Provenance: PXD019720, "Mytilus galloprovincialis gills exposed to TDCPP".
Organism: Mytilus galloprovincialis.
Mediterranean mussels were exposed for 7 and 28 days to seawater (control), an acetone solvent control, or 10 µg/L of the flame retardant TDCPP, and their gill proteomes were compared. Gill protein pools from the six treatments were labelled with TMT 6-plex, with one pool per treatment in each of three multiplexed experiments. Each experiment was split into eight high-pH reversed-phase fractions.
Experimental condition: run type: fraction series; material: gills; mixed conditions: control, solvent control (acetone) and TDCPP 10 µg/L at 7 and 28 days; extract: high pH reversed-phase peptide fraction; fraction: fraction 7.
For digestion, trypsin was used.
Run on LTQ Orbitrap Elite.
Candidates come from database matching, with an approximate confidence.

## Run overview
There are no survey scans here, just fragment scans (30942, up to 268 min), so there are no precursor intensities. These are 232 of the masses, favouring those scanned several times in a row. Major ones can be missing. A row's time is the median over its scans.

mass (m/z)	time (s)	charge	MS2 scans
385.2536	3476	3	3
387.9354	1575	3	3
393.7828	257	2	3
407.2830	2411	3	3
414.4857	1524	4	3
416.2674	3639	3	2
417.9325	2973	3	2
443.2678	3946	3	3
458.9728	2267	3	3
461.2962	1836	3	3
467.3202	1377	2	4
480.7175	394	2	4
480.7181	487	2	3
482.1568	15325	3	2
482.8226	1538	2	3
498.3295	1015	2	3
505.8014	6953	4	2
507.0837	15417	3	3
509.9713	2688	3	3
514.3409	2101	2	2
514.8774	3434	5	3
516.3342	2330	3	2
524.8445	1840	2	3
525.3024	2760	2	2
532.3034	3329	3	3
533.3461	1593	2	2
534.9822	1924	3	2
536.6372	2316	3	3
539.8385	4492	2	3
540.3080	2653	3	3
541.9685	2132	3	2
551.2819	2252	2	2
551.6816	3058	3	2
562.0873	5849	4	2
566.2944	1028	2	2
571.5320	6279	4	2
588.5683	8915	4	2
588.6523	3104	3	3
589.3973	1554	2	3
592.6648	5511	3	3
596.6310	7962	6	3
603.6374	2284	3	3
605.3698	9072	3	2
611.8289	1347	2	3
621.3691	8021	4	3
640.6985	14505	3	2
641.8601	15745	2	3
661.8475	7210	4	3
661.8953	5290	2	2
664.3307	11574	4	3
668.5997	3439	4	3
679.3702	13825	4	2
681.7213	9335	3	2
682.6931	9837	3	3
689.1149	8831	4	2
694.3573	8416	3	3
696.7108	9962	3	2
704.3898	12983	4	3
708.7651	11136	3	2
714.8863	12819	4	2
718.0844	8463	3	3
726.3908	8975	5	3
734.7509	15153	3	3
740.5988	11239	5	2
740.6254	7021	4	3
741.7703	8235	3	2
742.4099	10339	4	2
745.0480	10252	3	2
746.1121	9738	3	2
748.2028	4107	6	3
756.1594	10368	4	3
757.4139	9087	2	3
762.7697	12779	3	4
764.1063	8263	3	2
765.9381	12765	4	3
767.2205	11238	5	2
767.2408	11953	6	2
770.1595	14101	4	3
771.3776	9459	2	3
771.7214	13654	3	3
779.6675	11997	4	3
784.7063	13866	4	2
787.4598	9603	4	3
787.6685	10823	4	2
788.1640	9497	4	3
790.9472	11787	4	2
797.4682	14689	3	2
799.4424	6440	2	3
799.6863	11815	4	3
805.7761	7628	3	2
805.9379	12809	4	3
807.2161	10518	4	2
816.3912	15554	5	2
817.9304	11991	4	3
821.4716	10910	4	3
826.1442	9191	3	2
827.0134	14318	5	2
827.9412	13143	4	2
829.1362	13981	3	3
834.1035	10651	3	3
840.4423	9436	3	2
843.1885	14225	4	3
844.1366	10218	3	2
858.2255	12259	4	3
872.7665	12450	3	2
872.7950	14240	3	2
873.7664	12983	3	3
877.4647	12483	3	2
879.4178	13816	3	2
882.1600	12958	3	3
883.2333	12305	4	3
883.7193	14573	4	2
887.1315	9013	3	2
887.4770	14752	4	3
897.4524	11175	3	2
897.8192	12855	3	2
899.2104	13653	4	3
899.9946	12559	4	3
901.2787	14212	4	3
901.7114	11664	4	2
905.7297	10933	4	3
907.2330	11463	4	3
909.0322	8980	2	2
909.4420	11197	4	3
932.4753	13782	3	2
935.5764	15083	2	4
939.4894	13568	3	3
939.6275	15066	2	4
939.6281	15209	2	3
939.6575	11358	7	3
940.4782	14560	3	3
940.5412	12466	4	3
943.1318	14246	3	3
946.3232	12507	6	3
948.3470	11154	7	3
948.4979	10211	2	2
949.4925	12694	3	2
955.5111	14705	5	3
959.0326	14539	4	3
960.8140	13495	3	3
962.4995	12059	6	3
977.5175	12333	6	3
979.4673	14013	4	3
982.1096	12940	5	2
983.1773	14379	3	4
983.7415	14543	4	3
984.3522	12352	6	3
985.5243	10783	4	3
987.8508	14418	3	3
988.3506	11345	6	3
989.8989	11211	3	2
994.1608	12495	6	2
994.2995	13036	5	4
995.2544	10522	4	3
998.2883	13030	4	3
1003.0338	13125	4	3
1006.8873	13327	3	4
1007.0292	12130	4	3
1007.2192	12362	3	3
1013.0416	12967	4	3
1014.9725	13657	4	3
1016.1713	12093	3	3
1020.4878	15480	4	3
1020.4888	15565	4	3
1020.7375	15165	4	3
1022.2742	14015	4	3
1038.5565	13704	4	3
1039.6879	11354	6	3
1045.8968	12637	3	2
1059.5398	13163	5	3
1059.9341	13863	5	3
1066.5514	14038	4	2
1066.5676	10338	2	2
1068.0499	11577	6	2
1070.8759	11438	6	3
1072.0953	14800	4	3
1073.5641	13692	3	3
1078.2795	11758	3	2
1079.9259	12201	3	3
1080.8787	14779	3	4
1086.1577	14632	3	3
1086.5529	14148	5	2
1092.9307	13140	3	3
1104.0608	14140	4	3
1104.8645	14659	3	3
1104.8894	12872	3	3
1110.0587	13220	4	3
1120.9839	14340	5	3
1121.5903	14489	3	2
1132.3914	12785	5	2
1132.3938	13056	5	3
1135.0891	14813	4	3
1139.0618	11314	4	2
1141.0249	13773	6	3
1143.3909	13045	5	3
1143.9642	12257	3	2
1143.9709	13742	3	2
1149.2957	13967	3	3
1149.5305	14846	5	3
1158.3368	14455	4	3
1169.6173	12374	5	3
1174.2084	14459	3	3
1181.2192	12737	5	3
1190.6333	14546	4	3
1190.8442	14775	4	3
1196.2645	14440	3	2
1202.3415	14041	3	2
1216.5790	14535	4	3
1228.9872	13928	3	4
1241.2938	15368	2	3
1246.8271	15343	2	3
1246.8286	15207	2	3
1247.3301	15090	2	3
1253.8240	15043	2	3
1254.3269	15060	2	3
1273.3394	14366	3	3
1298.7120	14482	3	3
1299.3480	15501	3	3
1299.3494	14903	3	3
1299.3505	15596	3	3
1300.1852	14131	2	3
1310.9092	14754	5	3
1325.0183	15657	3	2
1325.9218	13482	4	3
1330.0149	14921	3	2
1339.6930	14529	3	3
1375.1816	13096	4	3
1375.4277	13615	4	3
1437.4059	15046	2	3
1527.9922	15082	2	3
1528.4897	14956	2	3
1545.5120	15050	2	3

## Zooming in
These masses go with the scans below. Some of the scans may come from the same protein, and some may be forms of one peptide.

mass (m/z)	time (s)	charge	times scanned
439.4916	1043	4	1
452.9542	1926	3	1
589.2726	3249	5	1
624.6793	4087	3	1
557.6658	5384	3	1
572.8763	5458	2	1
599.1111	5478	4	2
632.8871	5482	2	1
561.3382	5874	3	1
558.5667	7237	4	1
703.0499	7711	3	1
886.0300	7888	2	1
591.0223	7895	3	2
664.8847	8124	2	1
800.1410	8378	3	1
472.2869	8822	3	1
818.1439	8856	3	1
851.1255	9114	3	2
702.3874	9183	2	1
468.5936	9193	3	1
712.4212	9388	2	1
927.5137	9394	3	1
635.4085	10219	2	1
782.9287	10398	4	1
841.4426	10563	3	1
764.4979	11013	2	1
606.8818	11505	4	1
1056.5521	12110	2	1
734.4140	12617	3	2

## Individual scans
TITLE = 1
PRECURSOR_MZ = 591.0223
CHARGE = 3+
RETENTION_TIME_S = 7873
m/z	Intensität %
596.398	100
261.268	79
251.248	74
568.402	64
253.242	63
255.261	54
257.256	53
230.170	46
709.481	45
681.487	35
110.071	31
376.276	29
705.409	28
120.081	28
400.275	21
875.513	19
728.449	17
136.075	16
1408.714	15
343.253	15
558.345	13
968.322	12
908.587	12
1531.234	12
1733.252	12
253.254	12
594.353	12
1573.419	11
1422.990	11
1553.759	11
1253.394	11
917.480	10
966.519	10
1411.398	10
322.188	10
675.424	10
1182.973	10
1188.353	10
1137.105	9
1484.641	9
Assigned peaks: 376.276 -> y1 | 705.409 -> y4 | 343.253 -> b1 | 400.275 -> b2 | 596.398 -> b4 | 709.481 -> b5 | 568.402 -> a4 | 681.487 -> a5 | 136.075 -> immonium Y | 230.170 -> whole tag
Sequence: (+229.16)-LGPVIPPYNSQK(+229.16)
ID confidence: confident, 99%

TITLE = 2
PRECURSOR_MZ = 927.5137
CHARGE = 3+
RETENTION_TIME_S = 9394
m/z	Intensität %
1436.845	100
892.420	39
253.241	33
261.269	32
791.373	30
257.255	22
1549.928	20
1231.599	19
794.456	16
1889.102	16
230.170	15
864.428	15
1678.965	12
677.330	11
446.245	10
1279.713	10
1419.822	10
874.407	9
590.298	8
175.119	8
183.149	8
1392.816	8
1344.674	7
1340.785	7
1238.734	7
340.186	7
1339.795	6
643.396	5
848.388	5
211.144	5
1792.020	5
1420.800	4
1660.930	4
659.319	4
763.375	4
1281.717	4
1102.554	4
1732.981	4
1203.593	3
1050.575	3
Assigned peaks: 175.119 -> y1 | 794.456 -> y6 | 1238.734 -> y8 | 1339.795 -> y9 | 1436.845 -> y10 | 1549.928 -> y11 | 1678.965 -> y12 | 1889.102 -> y14 | 446.245 -> b2 | 590.298 -> b4 | 677.330 -> b5 | 791.373 -> b6 | 892.420 -> b7 | 1102.554 -> b9 | 1231.599 -> b10 | 1344.674 -> b11 | 1419.822 -> y10-NH3 | 659.319 -> b5-H2O | 874.407 -> b7-H2O | 763.375 -> a6 | 864.428 -> a7 | 183.149 -> internal PI-CO | 211.144 -> internal PI | 340.186 -> internal PIE | 643.396 -> internal PTSK(+229.16) | 230.170 -> whole tag
Sequence: (+229.16)-TDGSSNTPIELPTSK(+229.16)PFYLVR
ID confidence: confident, 99%

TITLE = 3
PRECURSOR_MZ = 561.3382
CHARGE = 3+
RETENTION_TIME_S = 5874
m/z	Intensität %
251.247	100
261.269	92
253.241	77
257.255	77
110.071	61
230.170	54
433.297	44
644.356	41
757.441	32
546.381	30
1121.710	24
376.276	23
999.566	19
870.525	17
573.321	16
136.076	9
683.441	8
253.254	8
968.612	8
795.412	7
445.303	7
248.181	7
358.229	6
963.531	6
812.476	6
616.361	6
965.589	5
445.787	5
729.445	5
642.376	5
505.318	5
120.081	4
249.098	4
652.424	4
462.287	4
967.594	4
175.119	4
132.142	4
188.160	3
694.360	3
Assigned peaks: 376.276 -> y1 | 433.297 -> y2 | 546.381 -> y3 | 683.441 -> y4 | 812.476 -> y5 | 358.229 -> b1 | 573.321 -> b3 | 644.356 -> b4 | 757.441 -> b5 | 870.525 -> b6 | 999.566 -> b7 | 616.361 -> a4 | 729.445 -> a5 | 110.071 -> immonium H | 230.170 -> whole tag
Sequence: (+229.16)-QSQALLEHIGK(+229.16)
ID confidence: confident, 99%

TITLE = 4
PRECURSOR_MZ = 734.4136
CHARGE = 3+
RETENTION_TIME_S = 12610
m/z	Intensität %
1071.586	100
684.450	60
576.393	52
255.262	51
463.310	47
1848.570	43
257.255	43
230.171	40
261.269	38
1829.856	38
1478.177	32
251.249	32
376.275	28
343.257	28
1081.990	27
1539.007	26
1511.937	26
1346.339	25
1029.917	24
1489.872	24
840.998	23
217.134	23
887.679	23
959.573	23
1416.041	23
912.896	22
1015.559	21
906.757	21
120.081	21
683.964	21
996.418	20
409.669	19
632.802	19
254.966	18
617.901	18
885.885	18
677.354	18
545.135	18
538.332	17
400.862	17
Assigned peaks: 376.275 -> y1 | 463.310 -> y2 | 576.393 -> y3 | 343.257 -> b1 | 684.450 -> b4 | 1071.586 -> b8 | 120.081 -> immonium F | 230.171 -> whole tag
Sequence: (+229.16)-ILLDNESGPFFYLSK(+229.16)
ID confidence: fairly confident, 90%

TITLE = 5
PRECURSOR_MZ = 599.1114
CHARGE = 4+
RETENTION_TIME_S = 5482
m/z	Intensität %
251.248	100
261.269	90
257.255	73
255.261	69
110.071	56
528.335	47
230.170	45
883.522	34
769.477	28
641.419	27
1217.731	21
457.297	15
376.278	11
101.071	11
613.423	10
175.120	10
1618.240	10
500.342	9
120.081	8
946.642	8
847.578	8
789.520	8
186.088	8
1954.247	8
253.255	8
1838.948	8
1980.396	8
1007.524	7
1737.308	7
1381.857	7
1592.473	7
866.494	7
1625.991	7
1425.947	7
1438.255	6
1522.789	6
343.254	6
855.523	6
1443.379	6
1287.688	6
Assigned peaks: 376.278 -> y1 | 847.578 -> y3 | 946.642 -> y4 | 343.254 -> b1 | 457.297 -> b2 | 528.335 -> b3 | 641.419 -> b4 | 769.477 -> b5 | 883.522 -> b6 | 866.494 -> b6-NH3 | 500.342 -> a3 | 613.423 -> a4 | 855.523 -> a6 | 101.071 -> immonium Q | 110.071 -> immonium H | 230.170 -> whole tag
Sequence: (+229.16)-LNAIQNHGQEIVNK(+229.16)K(+229.16)
ID confidence: confident, 99%

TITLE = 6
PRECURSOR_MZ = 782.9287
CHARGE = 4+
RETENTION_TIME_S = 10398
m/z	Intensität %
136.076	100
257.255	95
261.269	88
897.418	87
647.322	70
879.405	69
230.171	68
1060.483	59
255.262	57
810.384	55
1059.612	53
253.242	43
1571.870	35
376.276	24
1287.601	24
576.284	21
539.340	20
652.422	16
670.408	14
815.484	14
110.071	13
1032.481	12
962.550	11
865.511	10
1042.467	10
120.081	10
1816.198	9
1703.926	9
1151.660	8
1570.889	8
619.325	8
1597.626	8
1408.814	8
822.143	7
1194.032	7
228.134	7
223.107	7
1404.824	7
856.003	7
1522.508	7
Assigned peaks: 376.276 -> y1 | 539.340 -> y2 | 652.422 -> y3 | 815.484 -> y4 | 962.550 -> y5 | 1059.612 -> y6 | 576.284 -> b4 | 647.322 -> b5 | 810.384 -> b6 | 897.418 -> b7 | 1060.483 -> b8 | 1287.601 -> b10 | 856.003 -> y10-H2O^2+ | 1151.660 -> y15-NH3^2+ | 879.405 -> b7-H2O | 1042.467 -> b8-H2O | 619.325 -> a5 | 1032.481 -> a8 | 228.134 -> internal IN | 670.408 -> internal PTNK(+229.16) | 120.081 -> immonium F | 136.076 -> immonium Y | 230.171 -> whole tag
Sequence: (+229.16)-SDGSAYSYINLPTNK(+229.16)PFYLYK(+229.16)
ID confidence: confident, 99%

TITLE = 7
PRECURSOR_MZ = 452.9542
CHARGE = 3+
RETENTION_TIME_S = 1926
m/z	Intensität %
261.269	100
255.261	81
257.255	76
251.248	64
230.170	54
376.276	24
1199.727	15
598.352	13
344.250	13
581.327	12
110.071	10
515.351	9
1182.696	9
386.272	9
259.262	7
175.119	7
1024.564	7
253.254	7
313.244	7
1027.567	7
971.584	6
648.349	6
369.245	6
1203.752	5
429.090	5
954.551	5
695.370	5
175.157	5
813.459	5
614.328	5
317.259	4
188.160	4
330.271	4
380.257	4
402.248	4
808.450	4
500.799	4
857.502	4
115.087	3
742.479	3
Assigned peaks: 376.276 -> y1 | 380.257 -> y4^2+ | 971.584 -> y6 | 386.272 -> b1 | 598.352 -> b3 | 515.351 -> y2-NH3 | 742.479 -> y4-NH3 | 857.502 -> y5-NH3 | 954.551 -> y6-NH3 | 581.327 -> b3-NH3 | 695.370 -> b4-NH3 | 808.450 -> b5-NH3 | 230.170 -> whole tag
Sequence: (+229.16)-RPDNLRK(+229.16)
ID confidence: fairly confident, 95%

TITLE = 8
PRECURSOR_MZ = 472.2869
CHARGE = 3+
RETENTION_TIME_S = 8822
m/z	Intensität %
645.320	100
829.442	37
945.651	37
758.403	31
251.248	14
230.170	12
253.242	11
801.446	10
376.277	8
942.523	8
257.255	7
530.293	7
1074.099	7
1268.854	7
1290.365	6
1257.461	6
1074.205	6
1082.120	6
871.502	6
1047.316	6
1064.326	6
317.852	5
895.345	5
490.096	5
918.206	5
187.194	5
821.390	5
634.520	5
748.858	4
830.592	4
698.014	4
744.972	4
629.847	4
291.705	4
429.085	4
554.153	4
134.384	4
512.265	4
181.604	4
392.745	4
Assigned peaks: 376.277 -> y1 | 530.293 -> b2 | 645.320 -> b3 | 758.403 -> b4 | 829.442 -> b5 | 942.523 -> b6 | 801.446 -> a5 | 230.170 -> whole tag
Sequence: (+229.16)-WNDLALPK(+229.16)
ID confidence: confident, 99%

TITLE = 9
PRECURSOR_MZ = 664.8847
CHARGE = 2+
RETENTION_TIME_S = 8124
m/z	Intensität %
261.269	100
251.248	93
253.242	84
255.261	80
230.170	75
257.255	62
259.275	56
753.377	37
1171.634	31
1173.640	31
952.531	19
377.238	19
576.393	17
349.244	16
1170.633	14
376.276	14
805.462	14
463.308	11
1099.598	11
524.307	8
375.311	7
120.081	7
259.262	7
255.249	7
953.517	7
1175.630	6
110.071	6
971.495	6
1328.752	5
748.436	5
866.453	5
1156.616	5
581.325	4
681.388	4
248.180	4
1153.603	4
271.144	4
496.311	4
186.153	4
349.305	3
Assigned peaks: 376.276 -> y1 | 463.308 -> y2 | 576.393 -> y3 | 748.436 -> y5 | 805.462 -> y6 | 952.531 -> y7 | 377.238 -> b1 | 524.307 -> b2 | 581.325 -> b3 | 753.377 -> b5 | 866.453 -> b6 | 349.244 -> a1 | 496.311 -> a2 | 120.081 -> immonium F | 230.170 -> whole tag
Sequence: (+229.16)-FFGGDLSK(+229.16)
ID confidence: confident, 99%

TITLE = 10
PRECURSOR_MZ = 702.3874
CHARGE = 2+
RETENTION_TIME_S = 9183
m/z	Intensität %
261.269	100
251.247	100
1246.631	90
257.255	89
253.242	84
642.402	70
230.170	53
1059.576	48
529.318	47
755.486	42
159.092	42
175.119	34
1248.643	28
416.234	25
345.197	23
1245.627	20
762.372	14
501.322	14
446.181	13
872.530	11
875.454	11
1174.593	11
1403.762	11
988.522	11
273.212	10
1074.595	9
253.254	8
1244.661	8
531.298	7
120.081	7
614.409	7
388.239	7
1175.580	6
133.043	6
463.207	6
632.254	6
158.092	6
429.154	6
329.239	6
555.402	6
Assigned peaks: 175.119 -> y1 | 463.207 -> y3 | 762.372 -> y5 | 875.454 -> y6 | 1059.576 -> y8 | 345.197 -> b1 | 416.234 -> b2 | 529.318 -> b3 | 642.402 -> b4 | 755.486 -> b5 | 158.092 -> y1-NH3 | 446.181 -> y3-NH3 | 632.254 -> y4-NH3 | 388.239 -> a2 | 501.322 -> a3 | 614.409 -> a4 | 1403.762 -> precursor | 133.043 -> immonium C(cam) | 159.092 -> immonium W | 230.170 -> whole tag
Sequence: (+229.16)-DALLLWC(+57.02)QR
ID confidence: confident, 99%

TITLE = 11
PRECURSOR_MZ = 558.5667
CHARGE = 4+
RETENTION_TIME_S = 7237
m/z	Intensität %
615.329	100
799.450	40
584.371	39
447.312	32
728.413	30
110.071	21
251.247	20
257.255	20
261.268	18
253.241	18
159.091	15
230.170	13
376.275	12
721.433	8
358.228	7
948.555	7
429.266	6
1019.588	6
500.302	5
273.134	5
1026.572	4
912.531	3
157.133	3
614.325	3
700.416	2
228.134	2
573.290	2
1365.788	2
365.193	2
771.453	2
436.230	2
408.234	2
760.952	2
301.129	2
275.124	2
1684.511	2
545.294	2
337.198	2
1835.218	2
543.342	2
Assigned peaks: 376.275 -> y1 | 447.312 -> y2 | 584.371 -> y3 | 721.433 -> y4 | 948.555 -> y7 | 1019.588 -> y8 | 358.228 -> b1 | 429.266 -> b2 | 500.302 -> b3 | 615.329 -> b4 | 728.413 -> b5 | 799.450 -> b6 | 912.531 -> b7 | 1026.572 -> b8 | 700.416 -> a5 | 771.453 -> a6 | 228.134 -> internal IN | 273.134 -> internal NW-CO | 275.124 -> internal HH | 301.129 -> internal NW | 365.193 -> internal GGLH | 110.071 -> immonium H | 159.091 -> immonium W | 230.170 -> whole tag
Sequence: (+229.16)-QAADIAINWAGGLHHAK(+229.16)
ID confidence: confident, 99%

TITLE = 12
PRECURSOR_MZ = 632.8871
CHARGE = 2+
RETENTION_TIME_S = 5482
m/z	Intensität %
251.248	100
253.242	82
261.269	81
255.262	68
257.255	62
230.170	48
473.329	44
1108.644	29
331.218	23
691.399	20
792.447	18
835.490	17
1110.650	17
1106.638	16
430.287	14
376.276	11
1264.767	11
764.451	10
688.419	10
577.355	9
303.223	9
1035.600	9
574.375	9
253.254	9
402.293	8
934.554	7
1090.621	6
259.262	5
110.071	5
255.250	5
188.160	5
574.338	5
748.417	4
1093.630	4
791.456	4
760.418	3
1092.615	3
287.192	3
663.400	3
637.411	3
Assigned peaks: 376.276 -> y1 | 473.329 -> y2 | 574.375 -> y3 | 688.419 -> y4 | 835.490 -> y5 | 934.554 -> y6 | 331.218 -> b1 | 430.287 -> b2 | 577.355 -> b3 | 691.399 -> b4 | 792.447 -> b5 | 303.223 -> a1 | 402.293 -> a2 | 663.400 -> a4 | 764.451 -> a5 | 1264.767 -> precursor | 230.170 -> whole tag
Sequence: (+229.16)-TVFNTPK(+229.16)
ID confidence: confident, 99%

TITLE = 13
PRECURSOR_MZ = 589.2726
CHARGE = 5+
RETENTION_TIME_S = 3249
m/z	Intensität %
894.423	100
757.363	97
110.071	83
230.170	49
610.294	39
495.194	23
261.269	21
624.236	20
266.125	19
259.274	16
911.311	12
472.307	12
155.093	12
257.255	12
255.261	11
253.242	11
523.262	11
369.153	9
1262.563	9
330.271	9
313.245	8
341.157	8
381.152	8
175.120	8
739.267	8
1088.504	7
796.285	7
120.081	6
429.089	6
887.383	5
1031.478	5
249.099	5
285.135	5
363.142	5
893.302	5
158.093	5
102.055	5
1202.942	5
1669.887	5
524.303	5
Assigned peaks: 175.120 -> y1 | 523.262 -> y5 | 610.294 -> y6 | 757.363 -> y7 | 894.423 -> y8 | 1031.478 -> y9 | 1088.504 -> y10 | 1262.563 -> y12 | 266.125 -> b2 | 381.152 -> b3 | 495.194 -> b4 | 624.236 -> b5 | 739.267 -> b6 | 796.285 -> b7 | 911.311 -> b8 | 158.093 -> y1-NH3 | 249.099 -> b2-NH3 | 363.142 -> b3-H2O | 893.302 -> b8-H2O | 285.135 -> internal HF | 369.153 -> internal SSGH | 472.307 -> internal NK(+229.16) | 102.055 -> immonium E | 110.071 -> immonium H | 120.081 -> immonium F | 230.170 -> whole tag
Sequence: HQDNEDGDNK(+229.16)NALSSGHHFSGSFGR
ID confidence: confident, 99%

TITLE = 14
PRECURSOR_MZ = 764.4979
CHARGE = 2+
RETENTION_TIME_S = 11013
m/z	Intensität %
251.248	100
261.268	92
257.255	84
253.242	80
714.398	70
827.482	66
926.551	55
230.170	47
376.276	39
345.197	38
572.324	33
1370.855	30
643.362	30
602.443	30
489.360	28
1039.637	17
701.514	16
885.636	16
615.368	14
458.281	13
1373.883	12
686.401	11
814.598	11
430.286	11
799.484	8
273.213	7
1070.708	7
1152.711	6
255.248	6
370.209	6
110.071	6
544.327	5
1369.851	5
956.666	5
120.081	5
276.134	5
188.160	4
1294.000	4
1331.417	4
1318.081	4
Assigned peaks: 376.276 -> y1 | 489.360 -> y2 | 602.443 -> y3 | 701.514 -> y4 | 814.598 -> y5 | 885.636 -> y6 | 956.666 -> y7 | 1070.708 -> y8 | 345.197 -> b1 | 458.281 -> b2 | 572.324 -> b3 | 643.362 -> b4 | 714.398 -> b5 | 827.482 -> b6 | 926.551 -> b7 | 1039.637 -> b8 | 1152.711 -> b9 | 430.286 -> a2 | 544.327 -> a3 | 615.368 -> a4 | 686.401 -> a5 | 799.484 -> a6 | 370.209 -> internal LNAA | 230.170 -> whole tag
Sequence: (+229.16)-DLNAALVLLK(+229.16)
ID confidence: confident, 99%

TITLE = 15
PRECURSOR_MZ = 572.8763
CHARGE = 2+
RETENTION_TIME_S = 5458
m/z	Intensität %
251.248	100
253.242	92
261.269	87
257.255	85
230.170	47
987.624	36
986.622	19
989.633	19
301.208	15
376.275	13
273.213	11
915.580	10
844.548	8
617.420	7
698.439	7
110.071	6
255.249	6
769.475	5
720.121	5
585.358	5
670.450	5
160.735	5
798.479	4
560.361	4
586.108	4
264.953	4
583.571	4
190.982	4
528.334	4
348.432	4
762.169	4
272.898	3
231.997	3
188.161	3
Assigned peaks: 376.275 -> y1 | 617.420 -> y4 | 844.548 -> y6 | 301.208 -> b1 | 528.334 -> b3 | 585.358 -> b4 | 698.439 -> b5 | 769.475 -> b6 | 273.213 -> a1 | 670.450 -> a5 | 230.170 -> whole tag
Sequence: (+229.16)-ALNGLAK(+229.16)
ID confidence: tentative, 60%

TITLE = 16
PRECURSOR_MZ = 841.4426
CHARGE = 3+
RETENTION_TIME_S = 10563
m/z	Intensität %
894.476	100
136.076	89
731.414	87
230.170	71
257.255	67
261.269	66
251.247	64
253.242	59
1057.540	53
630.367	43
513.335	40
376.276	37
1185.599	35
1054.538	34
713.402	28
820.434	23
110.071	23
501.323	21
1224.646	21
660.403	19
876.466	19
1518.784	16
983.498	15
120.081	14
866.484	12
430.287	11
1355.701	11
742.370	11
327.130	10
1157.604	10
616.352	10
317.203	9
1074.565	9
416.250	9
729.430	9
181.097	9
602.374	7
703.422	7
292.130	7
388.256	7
Assigned peaks: 376.276 -> y1 | 513.335 -> y2 | 660.403 -> y3 | 820.434 -> y4 | 983.498 -> y5 | 1054.538 -> y6 | 1224.646 -> y8 | 317.203 -> b1 | 430.287 -> b2 | 501.323 -> b3 | 630.367 -> b4 | 731.414 -> b5 | 894.476 -> b6 | 1057.540 -> b7 | 1185.599 -> b8 | 1355.701 -> b10 | 713.402 -> b5-H2O | 876.466 -> b6-H2O | 602.374 -> a4 | 703.422 -> a5 | 866.484 -> a6 | 1157.604 -> a8 | 292.130 -> internal YQ | 110.071 -> immonium H | 120.081 -> immonium F | 136.076 -> immonium Y | 230.170 -> whole tag
Sequence: (+229.16)-SLAETYYQLGLAYC(+57.02)FHK(+229.16)
ID confidence: confident, 99%

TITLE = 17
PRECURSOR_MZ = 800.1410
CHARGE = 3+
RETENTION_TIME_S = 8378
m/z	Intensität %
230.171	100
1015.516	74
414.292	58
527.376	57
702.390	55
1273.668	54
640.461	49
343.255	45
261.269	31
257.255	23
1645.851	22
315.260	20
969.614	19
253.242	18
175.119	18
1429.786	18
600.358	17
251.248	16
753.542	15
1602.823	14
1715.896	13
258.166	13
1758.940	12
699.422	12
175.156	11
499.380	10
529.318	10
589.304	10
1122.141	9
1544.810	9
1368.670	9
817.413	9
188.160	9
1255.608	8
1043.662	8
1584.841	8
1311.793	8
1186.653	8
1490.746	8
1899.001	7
Assigned peaks: 175.119 -> y1 | 589.304 -> y5 | 702.390 -> y6 | 817.413 -> y7 | 1015.516 -> y9 | 1429.786 -> y11 | 1544.810 -> y12 | 1645.851 -> y13 | 1758.940 -> y14 | 343.255 -> b1 | 414.292 -> b2 | 527.376 -> b3 | 640.461 -> b4 | 753.542 -> b5 | 969.614 -> b7 | 315.260 -> a1 | 499.380 -> a3 | 230.171 -> whole tag
Sequence: (+229.16)-IAIIITDGK(+229.16)PTDINATQR
ID confidence: confident, 99%

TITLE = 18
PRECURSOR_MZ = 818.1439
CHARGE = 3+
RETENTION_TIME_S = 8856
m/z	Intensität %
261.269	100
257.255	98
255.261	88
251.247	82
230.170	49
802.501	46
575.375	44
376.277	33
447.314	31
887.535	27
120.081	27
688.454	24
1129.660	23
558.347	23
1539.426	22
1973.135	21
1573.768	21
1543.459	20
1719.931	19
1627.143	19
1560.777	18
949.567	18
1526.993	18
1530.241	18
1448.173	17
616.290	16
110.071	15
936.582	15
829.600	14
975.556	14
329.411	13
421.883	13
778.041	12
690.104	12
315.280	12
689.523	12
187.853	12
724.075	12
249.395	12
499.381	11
Assigned peaks: 376.277 -> y1 | 447.314 -> y2 | 575.375 -> y3 | 688.454 -> y4 | 802.501 -> y5 | 949.567 -> y6 | 887.535 -> b4 | 1129.660 -> b6 | 558.347 -> y3-NH3 | 1719.931 -> y13-NH3 | 120.081 -> immonium F | 230.170 -> whole tag
Sequence: (+229.16)-EK(+229.16)GNIEVQFFNIQAK(+229.16)
ID confidence: confident, 99%

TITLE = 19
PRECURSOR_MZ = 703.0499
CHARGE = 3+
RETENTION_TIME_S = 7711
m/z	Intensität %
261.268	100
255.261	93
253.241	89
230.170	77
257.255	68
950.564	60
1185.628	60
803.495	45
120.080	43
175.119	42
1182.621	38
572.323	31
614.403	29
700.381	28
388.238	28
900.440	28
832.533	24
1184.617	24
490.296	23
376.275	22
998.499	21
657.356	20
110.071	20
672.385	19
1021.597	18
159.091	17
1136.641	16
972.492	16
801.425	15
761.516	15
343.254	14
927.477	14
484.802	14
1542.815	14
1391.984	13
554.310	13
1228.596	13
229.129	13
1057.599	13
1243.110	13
Assigned peaks: 175.119 -> y1 | 490.296 -> y4 | 803.495 -> y7 | 950.564 -> y8 | 1021.597 -> y9 | 388.238 -> b2 | 572.323 -> b4 | 700.381 -> b5 | 801.425 -> b6 | 972.492 -> b8 | 554.310 -> b4-H2O | 672.385 -> a5 | 120.080 -> immonium F | 230.170 -> whole tag
Sequence: (+229.16)-GTPSQTGNNAFVTITITR
ID confidence: confident, 99%

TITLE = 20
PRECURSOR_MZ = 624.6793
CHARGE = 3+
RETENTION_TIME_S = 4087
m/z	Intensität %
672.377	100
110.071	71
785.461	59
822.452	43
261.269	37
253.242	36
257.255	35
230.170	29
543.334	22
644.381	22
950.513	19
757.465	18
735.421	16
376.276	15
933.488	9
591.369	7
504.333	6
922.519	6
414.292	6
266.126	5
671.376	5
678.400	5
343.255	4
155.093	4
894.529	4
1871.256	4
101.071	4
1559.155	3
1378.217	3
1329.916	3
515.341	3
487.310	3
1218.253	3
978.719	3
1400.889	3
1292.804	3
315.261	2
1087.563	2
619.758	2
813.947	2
Assigned peaks: 376.276 -> y1 | 504.333 -> y2 | 591.369 -> y3 | 678.400 -> y4 | 735.421 -> y5 | 822.452 -> y6 | 950.513 -> y7 | 1087.563 -> y8 | 343.255 -> b1 | 414.292 -> b2 | 543.334 -> b3 | 672.377 -> b4 | 785.461 -> b5 | 922.519 -> b6 | 487.310 -> y2-NH3 | 933.488 -> y7-NH3 | 315.261 -> a1 | 515.341 -> a3 | 644.381 -> a4 | 757.465 -> a5 | 894.529 -> a6 | 266.126 -> internal HQ | 101.071 -> immonium Q | 110.071 -> immonium H | 230.170 -> whole tag
Sequence: (+229.16)-LAEEIHQSGSSQK(+229.16)
ID confidence: confident, 99%

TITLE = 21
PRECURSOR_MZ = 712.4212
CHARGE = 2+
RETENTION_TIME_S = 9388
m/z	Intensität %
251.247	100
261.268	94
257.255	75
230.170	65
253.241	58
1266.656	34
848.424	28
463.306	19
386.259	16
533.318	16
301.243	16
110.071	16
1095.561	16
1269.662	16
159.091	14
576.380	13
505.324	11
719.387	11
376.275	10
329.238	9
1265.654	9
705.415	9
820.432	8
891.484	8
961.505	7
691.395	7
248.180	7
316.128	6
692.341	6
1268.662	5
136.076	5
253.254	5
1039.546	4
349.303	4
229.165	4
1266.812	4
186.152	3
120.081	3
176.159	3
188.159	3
Assigned peaks: 376.275 -> y1 | 463.306 -> y2 | 329.238 -> b1 | 386.259 -> b2 | 301.243 -> a1 | 120.081 -> immonium F | 159.091 -> immonium W | 230.170 -> whole tag
Sequence: (+229.16)-VGFWEISK(+229.16)
ID confidence: fairly confident, 95%

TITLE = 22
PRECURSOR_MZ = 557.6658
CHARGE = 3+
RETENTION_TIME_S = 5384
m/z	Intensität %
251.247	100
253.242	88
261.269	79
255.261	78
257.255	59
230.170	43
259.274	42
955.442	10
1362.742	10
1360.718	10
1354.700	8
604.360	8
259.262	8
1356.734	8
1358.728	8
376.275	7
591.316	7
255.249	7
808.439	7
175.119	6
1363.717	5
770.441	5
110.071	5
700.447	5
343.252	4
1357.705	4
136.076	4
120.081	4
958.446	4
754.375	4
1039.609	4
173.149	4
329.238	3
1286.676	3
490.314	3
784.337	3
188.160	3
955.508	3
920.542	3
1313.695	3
Assigned peaks: 376.275 -> y1 | 490.314 -> y2 | 604.360 -> y3 | 808.439 -> y5 | 955.508 -> y6 | 920.542 -> b4 | 120.081 -> immonium F | 230.170 -> whole tag
Sequence: (+229.16)-K(+229.16)EFGFNNK(+229.16)
ID confidence: fairly confident, 90%

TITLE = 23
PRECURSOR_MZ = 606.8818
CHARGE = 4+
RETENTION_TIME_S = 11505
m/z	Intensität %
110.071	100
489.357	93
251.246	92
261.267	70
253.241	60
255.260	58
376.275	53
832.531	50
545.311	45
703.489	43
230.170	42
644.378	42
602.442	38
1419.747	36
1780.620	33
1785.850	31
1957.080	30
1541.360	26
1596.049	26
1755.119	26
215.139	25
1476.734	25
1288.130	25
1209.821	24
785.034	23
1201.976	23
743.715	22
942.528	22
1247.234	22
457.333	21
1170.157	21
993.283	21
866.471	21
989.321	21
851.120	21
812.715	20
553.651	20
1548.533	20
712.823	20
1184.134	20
Assigned peaks: 376.275 -> y1 | 489.357 -> y2 | 602.442 -> y3 | 703.489 -> y4 | 832.531 -> y5 | 545.311 -> b3 | 644.378 -> b4 | 110.071 -> immonium H | 230.170 -> whole tag
Sequence: (+229.16)-SLDVVK(+229.16)EHLIETLLK(+229.16)
ID confidence: confident, 99%

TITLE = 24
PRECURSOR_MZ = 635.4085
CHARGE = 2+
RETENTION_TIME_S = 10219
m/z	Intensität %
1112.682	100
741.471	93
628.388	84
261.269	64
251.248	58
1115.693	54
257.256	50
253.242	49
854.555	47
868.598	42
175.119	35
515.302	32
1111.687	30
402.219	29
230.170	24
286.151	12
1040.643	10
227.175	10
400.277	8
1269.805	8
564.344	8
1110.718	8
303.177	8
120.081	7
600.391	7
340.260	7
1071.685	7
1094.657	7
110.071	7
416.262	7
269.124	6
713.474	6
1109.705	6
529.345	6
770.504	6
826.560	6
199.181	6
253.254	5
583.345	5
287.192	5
Assigned peaks: 175.119 -> y1 | 303.177 -> y2 | 416.262 -> y3 | 529.345 -> y4 | 868.598 -> y7 | 287.192 -> b1 | 402.219 -> b2 | 515.302 -> b3 | 628.388 -> b4 | 741.471 -> b5 | 854.555 -> b6 | 286.151 -> y2-NH3 | 600.391 -> a4 | 713.474 -> a5 | 826.560 -> a6 | 1269.805 -> precursor | 199.181 -> internal LL-CO | 227.175 -> internal LL | 340.260 -> internal LLL | 230.170 -> whole tag
Sequence: (+229.16)-GDLLLLIQR
ID confidence: confident, 99%

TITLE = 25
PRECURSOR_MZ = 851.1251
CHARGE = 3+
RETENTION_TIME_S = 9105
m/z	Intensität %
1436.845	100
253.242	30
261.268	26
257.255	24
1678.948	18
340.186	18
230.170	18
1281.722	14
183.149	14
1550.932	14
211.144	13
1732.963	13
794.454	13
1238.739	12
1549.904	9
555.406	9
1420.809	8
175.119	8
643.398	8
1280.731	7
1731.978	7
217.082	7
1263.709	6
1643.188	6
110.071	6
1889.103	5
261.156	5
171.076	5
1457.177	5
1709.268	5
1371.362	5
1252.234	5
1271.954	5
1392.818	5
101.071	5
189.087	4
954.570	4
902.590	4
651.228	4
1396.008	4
Compared with scan 2, this peptide measures about 229.17 Da lighter. Recurring here: scan 2's y1, y6, y8, y10, y11, y12 and y14. Moved by the same mass: scan 2's b2 to 217.082.
Assigned peaks: 175.119 -> y1 | 794.454 -> y6 | 1238.739 -> y8 | 1436.845 -> y10 | 1549.904 -> y11 | 1678.948 -> y12 | 1889.103 -> y14 | 217.082 -> b2 | 189.087 -> a2 | 340.186 -> internal PIE | 643.398 -> internal PTSK(+229.16) | 230.170 -> whole tag
Sequence: TDGSSNTPIELPTSK(+229.16)PFYLVR
ID confidence: fairly confident, 90%

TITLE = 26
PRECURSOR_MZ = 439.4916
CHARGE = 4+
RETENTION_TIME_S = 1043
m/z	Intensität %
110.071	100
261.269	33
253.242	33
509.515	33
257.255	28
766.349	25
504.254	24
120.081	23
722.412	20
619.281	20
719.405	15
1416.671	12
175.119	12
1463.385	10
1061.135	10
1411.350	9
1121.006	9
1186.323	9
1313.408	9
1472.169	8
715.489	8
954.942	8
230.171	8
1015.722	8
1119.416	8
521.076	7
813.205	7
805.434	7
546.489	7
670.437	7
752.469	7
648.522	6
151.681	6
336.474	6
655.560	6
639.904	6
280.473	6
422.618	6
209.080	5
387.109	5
Assigned peaks: 175.119 -> y1 | 504.254 -> y4 | 619.281 -> y5 | 766.349 -> y6 | 715.489 -> b2 | 110.071 -> immonium H | 120.081 -> immonium F | 230.171 -> whole tag
Sequence: (+229.16)-K(+229.16)QHHFDSNQR
ID confidence: fairly confident, 95%

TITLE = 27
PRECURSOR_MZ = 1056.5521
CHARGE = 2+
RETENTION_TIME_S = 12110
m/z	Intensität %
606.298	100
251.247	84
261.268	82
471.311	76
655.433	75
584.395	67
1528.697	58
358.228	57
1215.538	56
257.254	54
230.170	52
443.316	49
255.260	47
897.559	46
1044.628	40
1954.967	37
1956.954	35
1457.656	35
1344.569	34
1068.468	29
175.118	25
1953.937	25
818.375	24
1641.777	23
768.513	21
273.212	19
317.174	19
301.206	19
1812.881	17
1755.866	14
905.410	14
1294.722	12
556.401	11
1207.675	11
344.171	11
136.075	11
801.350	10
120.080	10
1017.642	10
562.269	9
Assigned peaks: 175.118 -> y1 | 606.298 -> y5 | 818.375 -> y7 | 905.410 -> y8 | 1068.468 -> y9 | 1215.538 -> y10 | 1344.569 -> y11 | 1457.656 -> y12 | 1528.697 -> y13 | 1641.777 -> y14 | 301.206 -> b1 | 358.228 -> b2 | 471.311 -> b3 | 584.395 -> b4 | 655.433 -> b5 | 768.513 -> b6 | 897.559 -> b7 | 1044.628 -> b8 | 1207.675 -> b9 | 1294.722 -> b10 | 344.171 -> y2-NH3 | 801.350 -> y7-NH3 | 273.212 -> a1 | 443.316 -> a3 | 556.401 -> a4 | 120.080 -> immonium F | 136.075 -> immonium Y | 230.170 -> whole tag
Sequence: (+229.16)-AGLLALEFYSPDTGSWR
ID confidence: confident, 99%

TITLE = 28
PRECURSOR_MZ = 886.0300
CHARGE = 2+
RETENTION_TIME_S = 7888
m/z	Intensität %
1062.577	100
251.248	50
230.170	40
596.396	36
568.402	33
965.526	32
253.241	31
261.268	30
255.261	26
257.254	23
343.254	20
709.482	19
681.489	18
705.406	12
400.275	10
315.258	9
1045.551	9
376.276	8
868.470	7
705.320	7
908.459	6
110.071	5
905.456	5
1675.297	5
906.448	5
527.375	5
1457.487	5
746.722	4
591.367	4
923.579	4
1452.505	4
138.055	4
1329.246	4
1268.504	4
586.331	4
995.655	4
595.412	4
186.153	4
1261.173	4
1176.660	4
The same neutral mass as scan 1, at another charge and at about the same time. Shared peaks include scan 1's b1, b2, b4, b5, y1 and y4.
Assigned peaks: 376.276 -> y1 | 591.367 -> y3 | 705.406 -> y4 | 868.470 -> y5 | 965.526 -> y6 | 1062.577 -> y7 | 343.254 -> b1 | 400.275 -> b2 | 596.396 -> b4 | 709.482 -> b5 | 1045.551 -> y7-NH3 | 315.258 -> a1 | 568.402 -> a4 | 681.489 -> a5 | 230.170 -> whole tag
Sequence: (+229.16)-LGPVIPPYNSQK(+229.16)
ID confidence: confident, 99%

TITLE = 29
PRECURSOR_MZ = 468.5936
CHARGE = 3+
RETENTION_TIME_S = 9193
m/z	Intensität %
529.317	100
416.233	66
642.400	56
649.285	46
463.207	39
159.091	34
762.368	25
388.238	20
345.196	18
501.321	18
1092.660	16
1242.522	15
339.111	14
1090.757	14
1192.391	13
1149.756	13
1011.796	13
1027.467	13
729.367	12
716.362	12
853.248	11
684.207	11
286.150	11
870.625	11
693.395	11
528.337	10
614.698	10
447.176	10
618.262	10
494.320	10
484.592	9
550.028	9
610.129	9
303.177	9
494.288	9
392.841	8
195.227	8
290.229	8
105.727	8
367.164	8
The same neutral mass as scan 10, in a different charge state and at about the same time. The peaks in common include scan 10's b1, b2, b3, b4, y3 and y5.
Assigned peaks: 303.177 -> y2 | 463.207 -> y3 | 649.285 -> y4 | 762.368 -> y5 | 345.196 -> b1 | 416.233 -> b2 | 529.317 -> b3 | 642.400 -> b4 | 286.150 -> y2-NH3 | 388.238 -> a2 | 501.321 -> a3 | 159.091 -> immonium W
Sequence: (+229.16)-DALLLWC(+57.02)QR
ID confidence: confident, 98%

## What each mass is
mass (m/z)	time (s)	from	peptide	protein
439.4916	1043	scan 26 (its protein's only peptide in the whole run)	(+229.16)-K(+229.16)QHHFDSNQR	Peroxisomal biogenesis factor 3 (A0A8B6DPY0) (rests on one peptide)
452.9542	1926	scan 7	(+229.16)-RPDNLRK(+229.16)	a variant or close relative of VWFA domain-containing protein (A0A8B6EJF4)
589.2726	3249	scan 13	HQDNEDGDNK(+229.16)NALSSGHHFSGSFGR	Apextrin C-terminal domain-containing protein (A0A8B6EPD9)
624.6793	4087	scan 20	(+229.16)-LAEEIHQSGSSQK(+229.16)	Spectrin beta (A0A8B6F9T9)
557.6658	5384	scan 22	(+229.16)-K(+229.16)EFGFNNK(+229.16)	Uncharacterized protein (A0A8B6GDC8)
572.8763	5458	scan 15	(+229.16)-ALNGLAK(+229.16) (uncertain)	Spectrin beta (A0A8B6F9T9), if the peptide is right
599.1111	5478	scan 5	(+229.16)-LNAIQNHGQEIVNK(+229.16)K(+229.16)	Spectrin beta (A0A8B6F9T9)
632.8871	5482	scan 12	(+229.16)-TVFNTPK(+229.16)	Uncharacterized protein (A0A8B6GDC8)
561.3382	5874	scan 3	(+229.16)-QSQALLEHIGK(+229.16)	Shootin-1 (A0A8B6HQX5)
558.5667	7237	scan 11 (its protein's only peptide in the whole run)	(+229.16)-QAADIAINWAGGLHHAK(+229.16)	Histone deacetylase (A0A8B6CG13) (rests on one peptide)
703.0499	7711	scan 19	(+229.16)-GTPSQTGNNAFVTITITR	Cadherin domain-containing protein (A0A8B6GLY9)
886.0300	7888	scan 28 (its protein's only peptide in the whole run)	(+229.16)-LGPVIPPYNSQK(+229.16)	Uncharacterized protein (A0A8B6HSY5) (rests on one peptide)
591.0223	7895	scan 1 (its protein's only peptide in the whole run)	(+229.16)-LGPVIPPYNSQK(+229.16)	Uncharacterized protein (A0A8B6HSY5) (rests on one peptide)
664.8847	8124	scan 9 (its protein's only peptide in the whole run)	(+229.16)-FFGGDLSK(+229.16)	Glucosamine-6-phosphate isomerase (A0A8B6CYQ8) (rests on one peptide)
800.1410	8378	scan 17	(+229.16)-IAIIITDGK(+229.16)PTDINATQR	a variant or close relative of VWFA domain-containing protein (A0A8B6EJF4)
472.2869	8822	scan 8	(+229.16)-WNDLALPK(+229.16)	Ropporin-1-like protein (A0A8B6FG53)
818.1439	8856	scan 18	(+229.16)-EK(+229.16)GNIEVQFFNIQAK(+229.16)	Spectrin beta (A0A8B6F9T9)
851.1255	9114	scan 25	TDGSSNTPIELPTSK(+229.16)PFYLVR	Apextrin C-terminal domain-containing protein (A0A8B6EPD9)
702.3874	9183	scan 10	(+229.16)-DALLLWC(+57.02)QR	Spectrin beta (A0A8B6F9T9)
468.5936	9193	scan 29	(+229.16)-DALLLWC(+57.02)QR	Spectrin beta (A0A8B6F9T9)
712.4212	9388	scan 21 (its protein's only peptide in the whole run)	(+229.16)-VGFWEISK(+229.16)	Dimethylargininase (A0A8B6D255) (rests on one peptide)
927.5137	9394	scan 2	(+229.16)-TDGSSNTPIELPTSK(+229.16)PFYLVR	Apextrin C-terminal domain-containing protein (A0A8B6EPD9)
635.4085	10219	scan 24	(+229.16)-GDLLLLIQR	Spectrin beta (A0A8B6F9T9)
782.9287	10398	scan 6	(+229.16)-SDGSAYSYINLPTNK(+229.16)PFYLYK(+229.16)	a variant or close relative of Nacre apextrin-like protein 1 (A0A0K0PV08)
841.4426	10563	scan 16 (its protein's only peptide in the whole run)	(+229.16)-SLAETYYQLGLAYC(+57.02)FHK(+229.16)	Nuclear autoantigenic sperm protein (A0A8B6DVF7) (rests on one peptide)
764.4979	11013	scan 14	(+229.16)-DLNAALVLLK(+229.16)	Spectrin beta (A0A8B6F9T9)
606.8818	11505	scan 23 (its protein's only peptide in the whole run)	(+229.16)-SLDVVK(+229.16)EHLIETLLK(+229.16)	VWFA domain-containing protein (A0A8B6FVB6) (rests on one peptide)
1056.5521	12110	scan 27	(+229.16)-AGLLALEFYSPDTGSWR	Dipeptidyl-peptidase III (A0A8B6BU86)
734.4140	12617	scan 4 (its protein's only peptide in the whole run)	(+229.16)-ILLDNESGPFFYLSK(+229.16)	malate synthase (A0A8B6F751) (rests on one peptide)

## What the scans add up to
- Scans 2, 13 and 25: 2 peptides of Apextrin C-terminal domain-containing protein (MGAL_10B026679, A0A8B6EPD9). These scans cover residues 44-68 and 151-171 of its 223 residues.
- Scans 5, 10, 14, 18, 20, 24 and 29: 6 peptides of Spectrin beta (MGAL_10B018928, A0A8B6F9T9). These scans cover residues 194-202, 375-389, 682-691, 831-839, 1014-1026 and 2172-2186 of its 2377 residues. Scan 15 may belong here too.
- Scans 7 and 17: 2 peptides of VWFA domain-containing protein (MGAL_10B053114, A0A8B6EJF4) or of its close relatives.
- Scans 12 and 22: 2 peptides of Uncharacterized protein (MGAL_10B022556, A0A8B6GDC8). These scans cover residues 40-46 and 69-76 of its 142 residues.